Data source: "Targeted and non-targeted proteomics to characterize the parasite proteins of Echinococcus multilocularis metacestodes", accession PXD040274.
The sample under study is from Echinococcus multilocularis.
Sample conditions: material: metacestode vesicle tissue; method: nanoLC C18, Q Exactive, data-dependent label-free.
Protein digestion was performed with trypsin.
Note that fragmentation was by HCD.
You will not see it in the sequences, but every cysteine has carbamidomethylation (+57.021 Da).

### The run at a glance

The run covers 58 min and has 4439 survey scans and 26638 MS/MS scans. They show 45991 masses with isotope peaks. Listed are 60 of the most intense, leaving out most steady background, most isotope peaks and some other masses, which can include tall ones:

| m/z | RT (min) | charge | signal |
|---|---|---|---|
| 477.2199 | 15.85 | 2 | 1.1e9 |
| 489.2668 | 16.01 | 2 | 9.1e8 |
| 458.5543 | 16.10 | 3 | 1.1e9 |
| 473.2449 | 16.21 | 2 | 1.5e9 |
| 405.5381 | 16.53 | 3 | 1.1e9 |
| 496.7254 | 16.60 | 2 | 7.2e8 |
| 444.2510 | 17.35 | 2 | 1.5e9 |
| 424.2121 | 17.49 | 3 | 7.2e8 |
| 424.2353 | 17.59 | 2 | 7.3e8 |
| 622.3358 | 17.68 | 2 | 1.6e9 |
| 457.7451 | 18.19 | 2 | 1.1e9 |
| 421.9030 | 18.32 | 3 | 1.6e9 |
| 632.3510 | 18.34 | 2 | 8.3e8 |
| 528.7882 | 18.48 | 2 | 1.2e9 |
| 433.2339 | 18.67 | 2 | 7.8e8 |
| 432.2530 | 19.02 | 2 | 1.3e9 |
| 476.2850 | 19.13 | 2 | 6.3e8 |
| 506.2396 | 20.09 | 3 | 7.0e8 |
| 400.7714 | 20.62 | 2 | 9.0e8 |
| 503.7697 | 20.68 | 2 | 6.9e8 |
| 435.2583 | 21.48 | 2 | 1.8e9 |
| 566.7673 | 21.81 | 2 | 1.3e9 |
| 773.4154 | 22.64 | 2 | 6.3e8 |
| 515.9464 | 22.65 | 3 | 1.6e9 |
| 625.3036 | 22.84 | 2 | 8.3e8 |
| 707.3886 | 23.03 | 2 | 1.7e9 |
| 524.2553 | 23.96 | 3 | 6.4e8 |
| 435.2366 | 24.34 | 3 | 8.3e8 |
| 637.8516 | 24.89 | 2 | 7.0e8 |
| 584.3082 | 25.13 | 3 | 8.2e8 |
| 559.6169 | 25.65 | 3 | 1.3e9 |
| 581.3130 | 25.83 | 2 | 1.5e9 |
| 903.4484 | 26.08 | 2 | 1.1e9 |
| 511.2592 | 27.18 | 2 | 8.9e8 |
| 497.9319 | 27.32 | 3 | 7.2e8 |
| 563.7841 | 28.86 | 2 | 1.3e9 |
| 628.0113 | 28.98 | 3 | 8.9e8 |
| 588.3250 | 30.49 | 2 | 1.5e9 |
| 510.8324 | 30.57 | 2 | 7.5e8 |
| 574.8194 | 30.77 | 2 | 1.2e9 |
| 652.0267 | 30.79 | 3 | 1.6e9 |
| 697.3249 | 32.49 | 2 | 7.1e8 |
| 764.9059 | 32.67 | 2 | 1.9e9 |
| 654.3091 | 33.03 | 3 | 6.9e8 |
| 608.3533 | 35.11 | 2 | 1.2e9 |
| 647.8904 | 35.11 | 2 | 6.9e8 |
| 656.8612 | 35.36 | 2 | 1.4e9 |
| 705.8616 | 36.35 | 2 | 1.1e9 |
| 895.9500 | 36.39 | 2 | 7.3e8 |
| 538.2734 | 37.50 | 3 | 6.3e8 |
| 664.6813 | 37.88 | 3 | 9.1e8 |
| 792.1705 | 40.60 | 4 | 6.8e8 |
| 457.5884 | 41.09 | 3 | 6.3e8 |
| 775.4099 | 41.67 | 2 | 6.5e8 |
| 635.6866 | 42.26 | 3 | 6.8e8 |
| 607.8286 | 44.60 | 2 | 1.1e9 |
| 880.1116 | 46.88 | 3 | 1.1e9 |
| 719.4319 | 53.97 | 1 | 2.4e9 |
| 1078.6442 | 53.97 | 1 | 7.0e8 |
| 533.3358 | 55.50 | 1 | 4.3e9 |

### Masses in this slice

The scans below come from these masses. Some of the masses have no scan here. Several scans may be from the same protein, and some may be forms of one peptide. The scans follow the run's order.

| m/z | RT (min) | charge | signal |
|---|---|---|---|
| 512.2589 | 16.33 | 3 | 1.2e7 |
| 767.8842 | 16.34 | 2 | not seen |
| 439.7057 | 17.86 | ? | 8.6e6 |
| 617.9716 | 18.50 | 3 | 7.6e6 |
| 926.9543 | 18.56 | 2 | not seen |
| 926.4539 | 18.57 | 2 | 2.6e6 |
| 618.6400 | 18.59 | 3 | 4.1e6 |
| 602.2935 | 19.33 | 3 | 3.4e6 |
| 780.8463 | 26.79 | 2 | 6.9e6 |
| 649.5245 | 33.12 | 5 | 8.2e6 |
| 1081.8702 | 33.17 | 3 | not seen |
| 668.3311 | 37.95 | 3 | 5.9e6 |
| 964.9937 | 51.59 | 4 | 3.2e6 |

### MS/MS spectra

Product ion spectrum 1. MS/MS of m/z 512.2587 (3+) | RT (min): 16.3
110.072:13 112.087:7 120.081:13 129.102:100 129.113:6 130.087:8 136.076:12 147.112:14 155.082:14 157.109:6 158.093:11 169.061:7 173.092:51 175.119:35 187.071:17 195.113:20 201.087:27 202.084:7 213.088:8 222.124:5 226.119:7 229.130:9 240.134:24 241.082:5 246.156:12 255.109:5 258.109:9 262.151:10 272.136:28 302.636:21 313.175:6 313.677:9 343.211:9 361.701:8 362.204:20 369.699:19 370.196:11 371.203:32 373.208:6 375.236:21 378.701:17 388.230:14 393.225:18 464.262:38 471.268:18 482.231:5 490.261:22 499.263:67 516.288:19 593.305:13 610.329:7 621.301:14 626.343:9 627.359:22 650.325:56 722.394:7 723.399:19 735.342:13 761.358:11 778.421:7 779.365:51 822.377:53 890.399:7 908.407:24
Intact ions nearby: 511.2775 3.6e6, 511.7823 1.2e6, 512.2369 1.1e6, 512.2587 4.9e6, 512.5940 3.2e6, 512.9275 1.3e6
Proposed sequence: RDVQKEEGEAFAR (0.99)
From: Ras protein Rab 2A (EmuJ_000430800, A0A068XXX5)
Annotation: 112.087 = imm(R-17); 120.081 = imm(F); 129.113 = a1; 157.109 = y1-18; 158.093 = y1-17; 169.061 = int EG-18; 173.092 = int EA-28; 175.119 = y1; 187.071 = int EG; 201.087 = int EA; 229.130 = y2-17; 246.156 = y2; 255.109 = b2-17; 258.109 = int GEA; 272.136 = b2; 343.211 = a3; 369.699 = b6-18^2+; 371.203 = b3; 378.701 = b6^2+; 393.225 = y3; 464.262 = y4; 471.268 = a4; 482.231 = b4-17; 499.263 = b4; 593.305 = y5; 610.329 = b5-17; 627.359 = b5; 650.325 = y6; 761.358 = y7-18; 779.365 = y7; 890.399 = y8-18; 908.407 = y8

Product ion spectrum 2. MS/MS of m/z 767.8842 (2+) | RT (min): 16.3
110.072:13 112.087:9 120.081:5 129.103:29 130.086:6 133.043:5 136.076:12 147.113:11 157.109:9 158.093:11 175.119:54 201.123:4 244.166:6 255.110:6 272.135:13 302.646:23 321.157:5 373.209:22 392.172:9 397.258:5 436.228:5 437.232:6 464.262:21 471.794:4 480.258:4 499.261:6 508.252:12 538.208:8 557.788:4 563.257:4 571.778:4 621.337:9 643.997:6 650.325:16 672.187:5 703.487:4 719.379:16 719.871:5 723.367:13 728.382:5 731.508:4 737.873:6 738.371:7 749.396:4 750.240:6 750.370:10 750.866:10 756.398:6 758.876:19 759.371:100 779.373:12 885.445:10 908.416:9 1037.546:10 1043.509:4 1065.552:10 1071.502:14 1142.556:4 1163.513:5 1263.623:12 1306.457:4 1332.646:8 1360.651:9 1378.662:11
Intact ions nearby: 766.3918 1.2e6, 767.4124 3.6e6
The same neutral mass as scan 1, in a different charge state and at about the same time. Shared peaks include that scan's b2, b4, y1, y4, y6, y7 and y8.
Proposed sequence: RDVQKEEGEAFAR (0.99)
From: Ras protein Rab 2A (EmuJ_000430800, A0A068XXX5)
Annotation: 112.087 = imm(R-17); 120.081 = imm(F); 157.109 = y1-18; 158.093 = y1-17; 175.119 = y1; 255.110 = b2-17; 272.135 = b2; 464.262 = y4; 499.261 = b4; 563.257 = b10-17^2+; 571.778 = b10^2+; 650.325 = y6; 756.398 = b6; 758.876 = precursor-18^2+; 759.371 = precursor-17^2+; 779.373 = y7; 885.445 = b7; 908.416 = y8; 1043.509 = a9; 1071.502 = b9; 1142.556 = b10; 1263.623 = y11; 1332.646 = a12; 1360.651 = b12; 1378.662 = y12

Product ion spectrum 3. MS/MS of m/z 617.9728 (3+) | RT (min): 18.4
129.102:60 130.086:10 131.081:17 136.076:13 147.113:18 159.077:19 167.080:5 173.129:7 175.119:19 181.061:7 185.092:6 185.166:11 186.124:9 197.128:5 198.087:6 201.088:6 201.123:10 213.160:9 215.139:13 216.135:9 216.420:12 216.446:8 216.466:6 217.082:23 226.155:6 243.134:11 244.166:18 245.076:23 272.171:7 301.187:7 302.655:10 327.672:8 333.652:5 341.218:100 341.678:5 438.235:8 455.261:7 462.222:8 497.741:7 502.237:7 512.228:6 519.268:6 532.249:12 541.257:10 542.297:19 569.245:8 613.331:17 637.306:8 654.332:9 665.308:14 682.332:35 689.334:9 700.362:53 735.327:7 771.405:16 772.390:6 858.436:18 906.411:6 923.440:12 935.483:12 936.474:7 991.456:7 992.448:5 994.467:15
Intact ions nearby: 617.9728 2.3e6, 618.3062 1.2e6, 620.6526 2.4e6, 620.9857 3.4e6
Proposed sequence: IGPHNYPSGASASASNPPK (0.99)
From: Ras protein Rab 2A (EmuJ_000430800, A0A068XXX5)
Annotation: 129.102 = y1-18; 130.086 = y1-17; 131.081 = int AS-28; 136.076 = imm(Y); 147.113 = y1; 159.077 = int AS; 167.080 = int PS-18; 185.092 = int PS; 226.155 = y2-18; 244.166 = y2; 341.218 = y3; 341.678 = y7-18^2+; 438.235 = y4-17; 455.261 = y4; 462.222 = b9^2+; 497.741 = b10^2+; 502.237 = b5-17; 512.228 = int PHNY; 519.268 = b5; 532.249 = b11-18^2+; 541.257 = b11^2+; 542.297 = y5; 613.331 = y6; 654.332 = a6; 665.308 = b6-17; 682.332 = b6; 700.362 = y7; 771.405 = y8; 858.436 = y9; 906.411 = b9-17; 923.440 = b9; 994.467 = b10

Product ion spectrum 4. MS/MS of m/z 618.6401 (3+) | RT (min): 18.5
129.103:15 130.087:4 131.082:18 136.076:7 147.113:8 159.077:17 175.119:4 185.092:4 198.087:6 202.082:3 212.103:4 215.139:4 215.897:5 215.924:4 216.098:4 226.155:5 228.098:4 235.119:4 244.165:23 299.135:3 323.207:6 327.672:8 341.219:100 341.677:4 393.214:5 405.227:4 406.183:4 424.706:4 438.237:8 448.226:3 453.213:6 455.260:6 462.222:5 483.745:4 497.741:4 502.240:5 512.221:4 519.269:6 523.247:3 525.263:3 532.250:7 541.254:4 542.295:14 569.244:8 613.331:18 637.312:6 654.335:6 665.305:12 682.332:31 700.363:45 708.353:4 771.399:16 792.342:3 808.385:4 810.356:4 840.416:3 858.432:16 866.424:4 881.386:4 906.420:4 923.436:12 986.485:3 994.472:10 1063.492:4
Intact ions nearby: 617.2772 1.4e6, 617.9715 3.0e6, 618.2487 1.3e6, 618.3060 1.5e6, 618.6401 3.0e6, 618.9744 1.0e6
Proposed sequence: IGPHNYPSGASASASNPPK selected as M+2 (0.99)
From: Ras protein Rab 2A (EmuJ_000430800, A0A068XXX5)
Annotation: 129.103 = y1-18; 130.087 = y1-17; 131.082 = int AS-28; 136.076 = imm(Y); 147.113 = y1; 159.077 = int AS; 185.092 = int PS; 198.087 = int SGA-18; 202.082 = int SN; 212.103 = int NP; 216.098 = int SGA; 226.155 = y2-18; 235.119 = int PH; 244.165 = y2; 299.135 = int SNP; 323.207 = y3-18; 341.219 = y3; 341.677 = y7-18^2+; 405.227 = b4; 406.183 = int GPHN; 424.706 = b8-18^2+; 438.237 = y4-17; 453.213 = b9-18^2+; 455.260 = y4; 462.222 = b9^2+; 497.741 = b10^2+; 502.240 = b5-17; 519.269 = b5; 525.263 = y5-17; 532.250 = b11-18^2+; 541.254 = b11^2+; 542.295 = y5; 613.331 = y6; 654.335 = a6; 665.305 = b6-17; 682.332 = b6; 700.363 = y7; 771.399 = y8; 840.416 = y9-18; 858.432 = y9; 866.424 = b8; 923.436 = b9; 986.485 = y11; 994.472 = b10; 1063.492 = b11-18

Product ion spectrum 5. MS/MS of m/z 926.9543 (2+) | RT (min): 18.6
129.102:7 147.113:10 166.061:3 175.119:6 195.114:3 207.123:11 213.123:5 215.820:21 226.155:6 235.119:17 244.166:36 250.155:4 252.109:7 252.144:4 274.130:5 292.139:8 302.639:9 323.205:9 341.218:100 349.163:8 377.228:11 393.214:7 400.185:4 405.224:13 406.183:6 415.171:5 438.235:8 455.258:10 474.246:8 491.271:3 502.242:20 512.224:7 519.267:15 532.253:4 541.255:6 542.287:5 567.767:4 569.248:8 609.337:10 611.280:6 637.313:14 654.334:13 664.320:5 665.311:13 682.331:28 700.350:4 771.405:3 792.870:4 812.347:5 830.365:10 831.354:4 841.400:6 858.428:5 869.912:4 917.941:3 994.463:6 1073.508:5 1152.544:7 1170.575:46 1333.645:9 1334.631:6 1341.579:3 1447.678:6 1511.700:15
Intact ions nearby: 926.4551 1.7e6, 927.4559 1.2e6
Proposed sequence: IGPHNYPSGASASASNPPK selected as M+1 (0.99)
From: Ras protein Rab 2A (EmuJ_000430800, A0A068XXX5)
Annotation: 129.102 = y1-18; 147.113 = y1; 195.114 = int PP; 207.123 = int PH-28; 226.155 = y2-18; 235.119 = int PH; 244.166 = y2; 250.155 = b3-18; 252.109 = int HN; 292.139 = int GPH; 323.205 = y3-18; 341.218 = y3; 349.163 = int PHN; 377.228 = a4; 400.185 = int PSGAS; 405.224 = b4; 406.183 = int GPHN; 415.171 = int HNY; 438.235 = y4-17; 455.258 = y4; 491.271 = a5; 502.242 = b5-17; 512.224 = int PHNY; 519.267 = b5; 532.253 = b11-18^2+; 541.255 = b11^2+; 542.287 = y5; 567.767 = b12-18^2+; 611.280 = b13-18^2+; 654.334 = a6; 664.320 = b6-18; 665.311 = b6-17; 682.331 = b6; 700.350 = y7; 771.405 = y8; 792.870 = y16^2+; 841.400 = y17^2+; 858.428 = y9; 869.912 = y18^2+; 917.941 = precursor-17^2+; 994.463 = b10; 1073.508 = y12; 1152.544 = b12; 1170.575 = y13; 1333.645 = y14; 1447.678 = y15; 1511.700 = b16

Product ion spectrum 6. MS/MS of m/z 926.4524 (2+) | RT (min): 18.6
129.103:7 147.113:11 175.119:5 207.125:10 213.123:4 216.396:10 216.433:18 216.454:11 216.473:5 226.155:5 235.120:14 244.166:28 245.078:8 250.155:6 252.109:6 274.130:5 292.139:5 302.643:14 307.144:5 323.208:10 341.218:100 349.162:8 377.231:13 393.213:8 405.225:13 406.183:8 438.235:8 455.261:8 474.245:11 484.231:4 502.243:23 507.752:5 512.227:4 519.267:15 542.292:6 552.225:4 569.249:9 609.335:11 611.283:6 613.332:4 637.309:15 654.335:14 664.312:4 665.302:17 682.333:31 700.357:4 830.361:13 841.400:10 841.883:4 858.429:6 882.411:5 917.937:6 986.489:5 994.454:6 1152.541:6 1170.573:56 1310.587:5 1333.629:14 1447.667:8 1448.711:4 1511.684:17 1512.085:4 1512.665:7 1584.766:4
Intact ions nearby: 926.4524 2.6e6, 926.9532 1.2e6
Same neutral mass as scan 3, in a different charge state and at about the same time. The peaks in common include scan 3's y1, y2, y3, y4, y5, y6, y7 and y9.
Proposed sequence: IGPHNYPSGASASASNPPK (0.99)
From: Ras protein Rab 2A (EmuJ_000430800, A0A068XXX5)
Annotation: 129.103 = y1-18; 147.113 = y1; 207.125 = int PH-28; 226.155 = y2-18; 235.120 = int PH; 244.166 = y2; 250.155 = b3-18; 252.109 = int HN; 292.139 = int GPH; 323.208 = y3-18; 341.218 = y3; 349.162 = int PHN; 377.231 = a4; 405.225 = b4; 406.183 = int GPHN; 438.235 = y4-17; 455.261 = y4; 502.243 = b5-17; 512.227 = int PHNY; 519.267 = b5; 542.292 = y5; 611.283 = b13-18^2+; 613.332 = y6; 654.335 = a6; 664.312 = b6-18; 665.302 = b6-17; 682.333 = b6; 700.357 = y7; 841.400 = y17^2+; 858.429 = y9; 917.937 = precursor-17^2+; 986.489 = y11; 1152.541 = b12; 1170.573 = y13; 1333.629 = y14; 1447.667 = y15; 1511.684 = b16

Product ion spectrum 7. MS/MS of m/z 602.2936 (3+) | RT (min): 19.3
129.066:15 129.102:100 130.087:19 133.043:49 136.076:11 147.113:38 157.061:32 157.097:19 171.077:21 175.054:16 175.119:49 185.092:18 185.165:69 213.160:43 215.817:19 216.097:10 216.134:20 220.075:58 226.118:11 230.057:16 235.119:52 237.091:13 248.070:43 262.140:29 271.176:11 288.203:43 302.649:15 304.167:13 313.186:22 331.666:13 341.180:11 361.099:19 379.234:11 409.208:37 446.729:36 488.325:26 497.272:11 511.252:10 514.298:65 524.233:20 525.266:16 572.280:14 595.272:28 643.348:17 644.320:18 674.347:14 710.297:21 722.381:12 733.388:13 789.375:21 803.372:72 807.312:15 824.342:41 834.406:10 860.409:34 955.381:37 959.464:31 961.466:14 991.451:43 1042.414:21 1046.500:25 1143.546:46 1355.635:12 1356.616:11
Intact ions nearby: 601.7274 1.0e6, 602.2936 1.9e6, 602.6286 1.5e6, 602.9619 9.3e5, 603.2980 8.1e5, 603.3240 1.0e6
Proposed sequence: HPSKPDPSGVCEPELR (0.99)
From: Retinoblastoma binding protein 4 (EmuJ_000088600, A0A087VXX2)
Annotation: 133.043 = imm(C(cam)); 175.119 = y1; 235.119 = b2; 271.176 = y2-17; 288.203 = y2; 313.186 = int PSK; 331.666 = b6^2+; 341.180 = int KPD; 497.272 = y4-17; 514.298 = y4; 525.266 = int PSKPD; 572.280 = y10^2+; 643.348 = y5; 644.320 = b6-18; 803.372 = y6; 834.406 = y15^2+; 959.464 = y8; 1046.500 = y9; 1143.546 = y10; 1355.635 = y12
Likely also present: CSMNDADFDK, charge 2, m/z 601.73; its peaks: 147.113 = y1; 248.070 = b2; 262.140 = y2; 409.208 = y3; 524.233 = y4; 595.272 = y5; 710.297 = y6; 824.342 = y7; 955.381 = y8; 1042.414 = y9

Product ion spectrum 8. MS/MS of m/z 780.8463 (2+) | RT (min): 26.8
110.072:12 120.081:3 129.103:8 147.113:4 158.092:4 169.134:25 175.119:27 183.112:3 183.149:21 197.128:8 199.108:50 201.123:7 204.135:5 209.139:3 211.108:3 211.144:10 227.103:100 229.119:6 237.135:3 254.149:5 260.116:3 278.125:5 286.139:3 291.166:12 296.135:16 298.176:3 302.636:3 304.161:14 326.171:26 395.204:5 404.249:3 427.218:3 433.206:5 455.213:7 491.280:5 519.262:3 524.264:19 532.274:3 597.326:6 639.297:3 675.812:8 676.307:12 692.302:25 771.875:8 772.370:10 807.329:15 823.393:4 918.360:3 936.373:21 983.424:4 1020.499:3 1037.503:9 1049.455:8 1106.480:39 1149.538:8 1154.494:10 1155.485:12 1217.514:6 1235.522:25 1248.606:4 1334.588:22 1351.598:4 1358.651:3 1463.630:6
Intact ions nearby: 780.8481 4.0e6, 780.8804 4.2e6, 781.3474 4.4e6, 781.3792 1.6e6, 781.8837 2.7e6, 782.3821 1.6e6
Proposed sequence: PEVEGLEDCVEER (0.99)
From: Retinoblastoma binding protein 4 (EmuJ_000088600, A0A087VXX2)
Annotation: 158.092 = y1-17; 175.119 = y1; 199.108 = a2; 201.123 = int EV-28; 211.108 = int EV-18; 227.103 = b2; 229.119 = int EV; 286.139 = int VEG; 298.176 = a3; 304.161 = y2; 326.171 = b3; 427.218 = a4; 433.206 = y3; 455.213 = b4; 532.274 = y4; 692.302 = y5; 807.329 = y6; 918.360 = y7-18; 936.373 = y7; 1049.455 = y8; 1106.480 = y9; 1217.514 = y10-18; 1235.522 = y10; 1334.588 = y11; 1463.630 = y12
Likely also present: ASHVEELRDAMFR, charge 2, m/z 780.88; its peaks: 296.135 = b3; 395.204 = b4; 524.264 = y4; 1037.503 = b9

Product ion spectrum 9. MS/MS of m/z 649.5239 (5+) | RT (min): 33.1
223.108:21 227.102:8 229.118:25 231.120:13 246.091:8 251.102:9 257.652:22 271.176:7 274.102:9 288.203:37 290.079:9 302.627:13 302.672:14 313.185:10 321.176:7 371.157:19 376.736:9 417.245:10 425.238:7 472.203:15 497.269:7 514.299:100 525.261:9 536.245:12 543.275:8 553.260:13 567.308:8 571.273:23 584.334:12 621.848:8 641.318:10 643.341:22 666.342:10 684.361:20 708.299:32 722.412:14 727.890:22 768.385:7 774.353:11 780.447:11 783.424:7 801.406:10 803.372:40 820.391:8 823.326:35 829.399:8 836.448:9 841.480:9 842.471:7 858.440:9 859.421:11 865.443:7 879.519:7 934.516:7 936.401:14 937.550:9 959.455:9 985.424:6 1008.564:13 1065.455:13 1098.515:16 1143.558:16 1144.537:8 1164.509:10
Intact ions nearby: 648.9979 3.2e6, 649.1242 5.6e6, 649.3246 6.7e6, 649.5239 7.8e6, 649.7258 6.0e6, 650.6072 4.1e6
Proposed sequence: TPSADVLVFDYTKHPSKPDPSGVCEPELR selected as M+2 (0.90)
From: Retinoblastoma binding protein 4 (EmuJ_000088600, A0A087VXX2)
Annotation: 257.652 = y4^2+; 271.176 = y2-17; 274.102 = int SAD; 288.203 = y2; 313.185 = int PSK; 371.157 = int PSAD; 417.245 = y3; 472.203 = b5; 497.269 = y4-17; 514.299 = y4; 543.275 = a6; 553.260 = b6-18; 571.273 = b6; 643.341 = y5; 666.342 = b7-18; 684.361 = b7; 783.424 = b8; 803.372 = y6; 820.391 = y21^3+; 959.455 = y8; 1143.558 = y10

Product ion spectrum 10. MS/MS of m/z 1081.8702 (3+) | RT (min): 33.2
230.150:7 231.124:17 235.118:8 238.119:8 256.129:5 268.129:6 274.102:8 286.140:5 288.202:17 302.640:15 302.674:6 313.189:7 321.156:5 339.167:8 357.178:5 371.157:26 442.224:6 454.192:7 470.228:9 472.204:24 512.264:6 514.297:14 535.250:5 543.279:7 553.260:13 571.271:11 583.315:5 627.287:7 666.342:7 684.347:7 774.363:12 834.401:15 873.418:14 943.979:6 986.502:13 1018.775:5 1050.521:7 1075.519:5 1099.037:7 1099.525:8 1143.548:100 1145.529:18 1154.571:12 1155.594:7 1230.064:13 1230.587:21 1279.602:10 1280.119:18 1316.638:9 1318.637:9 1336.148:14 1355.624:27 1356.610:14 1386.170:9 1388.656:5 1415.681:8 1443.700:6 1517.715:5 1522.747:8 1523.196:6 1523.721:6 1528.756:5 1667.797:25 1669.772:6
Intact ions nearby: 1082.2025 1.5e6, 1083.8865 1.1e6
Proposed sequence: TPSADVLVFDYTKHPSKPDPSGVCEPELR selected as M+2 (0.90)
From: Retinoblastoma binding protein 4 (EmuJ_000088600, A0A087VXX2)
Annotation: 230.150 = int TK; 235.118 = int HP; 238.119 = int PSA-18; 256.129 = int PSA; 268.129 = b3-18; 274.102 = int SAD; 286.140 = b3; 288.202 = y2; 339.167 = b4-18; 357.178 = b4; 371.157 = int PSAD; 454.192 = b5-18; 472.204 = b5; 514.297 = y4; 543.279 = a6; 553.260 = b6-18; 571.271 = b6; 666.342 = b7-18; 684.347 = b7; 834.401 = y15^2+; 943.979 = b17^2+; 1075.519 = precursor-17^3+; 1099.037 = y19^2+; 1143.548 = y10; 1230.064 = y21^2+; 1279.602 = y22^2+; 1336.148 = y23^2+; 1355.624 = y12; 1667.797 = y15

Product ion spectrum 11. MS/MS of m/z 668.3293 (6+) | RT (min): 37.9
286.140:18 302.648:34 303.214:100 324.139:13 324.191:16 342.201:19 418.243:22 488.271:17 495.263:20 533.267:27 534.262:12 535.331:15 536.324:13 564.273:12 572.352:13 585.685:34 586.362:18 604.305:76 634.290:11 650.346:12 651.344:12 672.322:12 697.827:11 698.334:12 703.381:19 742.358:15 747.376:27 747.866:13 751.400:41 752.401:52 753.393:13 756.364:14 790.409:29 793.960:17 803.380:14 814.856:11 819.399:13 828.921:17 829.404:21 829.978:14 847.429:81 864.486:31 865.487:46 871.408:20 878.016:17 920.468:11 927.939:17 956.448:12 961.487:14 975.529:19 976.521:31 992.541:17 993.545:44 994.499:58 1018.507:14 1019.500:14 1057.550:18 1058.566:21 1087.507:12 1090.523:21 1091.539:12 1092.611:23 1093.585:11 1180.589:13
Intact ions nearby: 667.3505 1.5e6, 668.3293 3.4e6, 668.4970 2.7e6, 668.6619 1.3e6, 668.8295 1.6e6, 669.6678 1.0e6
Proposed sequence: IIDAHTMFTGHTSVVEDVAWHPLHESVFGSVADDKR selected as M+1 (0.90)
From: Retinoblastoma binding protein 4 (EmuJ_000088600, A0A087VXX2)
Annotation: 286.140 = int DVA; 303.214 = y2; 324.191 = b3-18; 342.201 = b3; 418.243 = y3; 533.267 = y4; 604.305 = y5; 651.344 = b6; 697.827 = b13-18^2+; 698.334 = b13-18^2+ isotope; 703.381 = y6; 747.376 = b14-18^2+; 756.364 = b14^2+; 790.409 = y7; 828.921 = y15^2+; 829.404 = y8-18; 847.429 = y8; 927.939 = b17^2+; 994.499 = y9; 1087.507 = b10; 1093.585 = y10; 1180.589 = y11

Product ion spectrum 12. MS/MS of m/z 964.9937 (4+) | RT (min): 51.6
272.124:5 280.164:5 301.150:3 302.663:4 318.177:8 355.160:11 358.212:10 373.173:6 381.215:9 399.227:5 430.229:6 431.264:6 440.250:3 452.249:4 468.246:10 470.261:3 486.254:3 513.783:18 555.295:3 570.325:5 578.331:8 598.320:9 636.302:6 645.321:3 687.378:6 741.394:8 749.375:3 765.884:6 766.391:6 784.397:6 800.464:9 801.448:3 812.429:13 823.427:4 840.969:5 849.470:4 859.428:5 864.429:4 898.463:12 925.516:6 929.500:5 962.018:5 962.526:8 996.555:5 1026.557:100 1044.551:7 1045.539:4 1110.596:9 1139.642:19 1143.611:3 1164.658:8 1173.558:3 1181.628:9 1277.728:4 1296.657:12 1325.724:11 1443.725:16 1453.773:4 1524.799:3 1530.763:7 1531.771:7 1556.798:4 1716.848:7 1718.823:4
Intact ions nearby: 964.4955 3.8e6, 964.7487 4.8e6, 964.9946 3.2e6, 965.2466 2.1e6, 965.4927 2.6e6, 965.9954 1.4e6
Proposed sequence: NTPFLYDLVMTHALEWPSLTAQWLPEITRPEGK selected as M+3 (0.50) or N(deam)TPFLYDLVMTHALEWPSLTAQWLPEITRPEGK selected as M+2 (0.35)
A deamidated peptide is hard to tell from a heavier isotope of the unmodified one.
From: Retinoblastoma binding protein 4 (EmuJ_000088600, A0A087VXX2)
Annotation for the leading candidate: 301.150 = int TAQ; 358.212 = int PFL; 399.227 = int PSLT; 430.229 = y4; 470.261 = int PSLTA; 513.783 = y9^2+; 555.295 = b5-18; 570.325 = y10^2+; 598.320 = int PSLTAQ; 636.302 = int PFLYD; 687.378 = y6; 800.464 = y7; 864.429 = b15-18^2+; 929.500 = y8; 962.018 = y17^2+; 962.526 = y17^2+ isotope; 1026.557 = y9; 1045.539 = b9-18; 1139.642 = y10; 1325.724 = y11; 1453.773 = y12

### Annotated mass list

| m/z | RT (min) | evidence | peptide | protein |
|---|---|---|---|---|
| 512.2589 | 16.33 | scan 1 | RDVQKEEGEAFAR | Ras protein Rab 2A (A0A068XXX5) |
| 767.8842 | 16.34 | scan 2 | RDVQKEEGEAFAR | Ras protein Rab 2A (A0A068XXX5) |
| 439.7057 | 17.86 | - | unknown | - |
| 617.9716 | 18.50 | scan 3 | IGPHNYPSGASASASNPPK | Ras protein Rab 2A (A0A068XXX5) |
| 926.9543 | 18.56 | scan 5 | IGPHNYPSGASASASNPPK selected as M+1 | Ras protein Rab 2A (A0A068XXX5) |
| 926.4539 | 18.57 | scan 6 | IGPHNYPSGASASASNPPK | Ras protein Rab 2A (A0A068XXX5) |
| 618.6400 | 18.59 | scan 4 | IGPHNYPSGASASASNPPK selected as M+2 | Ras protein Rab 2A (A0A068XXX5) |
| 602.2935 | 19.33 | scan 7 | HPSKPDPSGVCEPELR | Retinoblastoma binding protein 4 (A0A087VXX2) |
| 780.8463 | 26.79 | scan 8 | PEVEGLEDCVEER | Retinoblastoma binding protein 4 (A0A087VXX2) |
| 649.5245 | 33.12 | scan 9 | TPSADVLVFDYTKHPSKPDPSGVCEPELR selected as M+2 | Retinoblastoma binding protein 4 (A0A087VXX2) |
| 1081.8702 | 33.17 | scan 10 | TPSADVLVFDYTKHPSKPDPSGVCEPELR selected as M+2 | Retinoblastoma binding protein 4 (A0A087VXX2) |
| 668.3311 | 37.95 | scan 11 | IIDAHTMFTGHTSVVEDVAWHPLHESVFGSVADDKR selected as M+1 | Retinoblastoma binding protein 4 (A0A087VXX2) |
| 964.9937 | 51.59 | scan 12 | NTPFLYDLVMTHALEWPSLTAQWLPEITRPEGK selected as M+3 (uncertain) | Retinoblastoma binding protein 4 (A0A087VXX2) |

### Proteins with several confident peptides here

- Scans 1, 2, 3, 4, 5 and 6: 2 peptides of Ras protein Rab 2A (EmuJ_000430800, A0A068XXX5). These scans cover residues 127-139 and 187-205 of its 212 residues.
- Scans 7, 8, 9, 10, 11 and 12: 5 peptides of Retinoblastoma binding protein 4 (EmuJ_000088600, A0A087VXX2). These scans cover residues 2-14, 26-58, 143-171 and 215-250 of its 431 residues.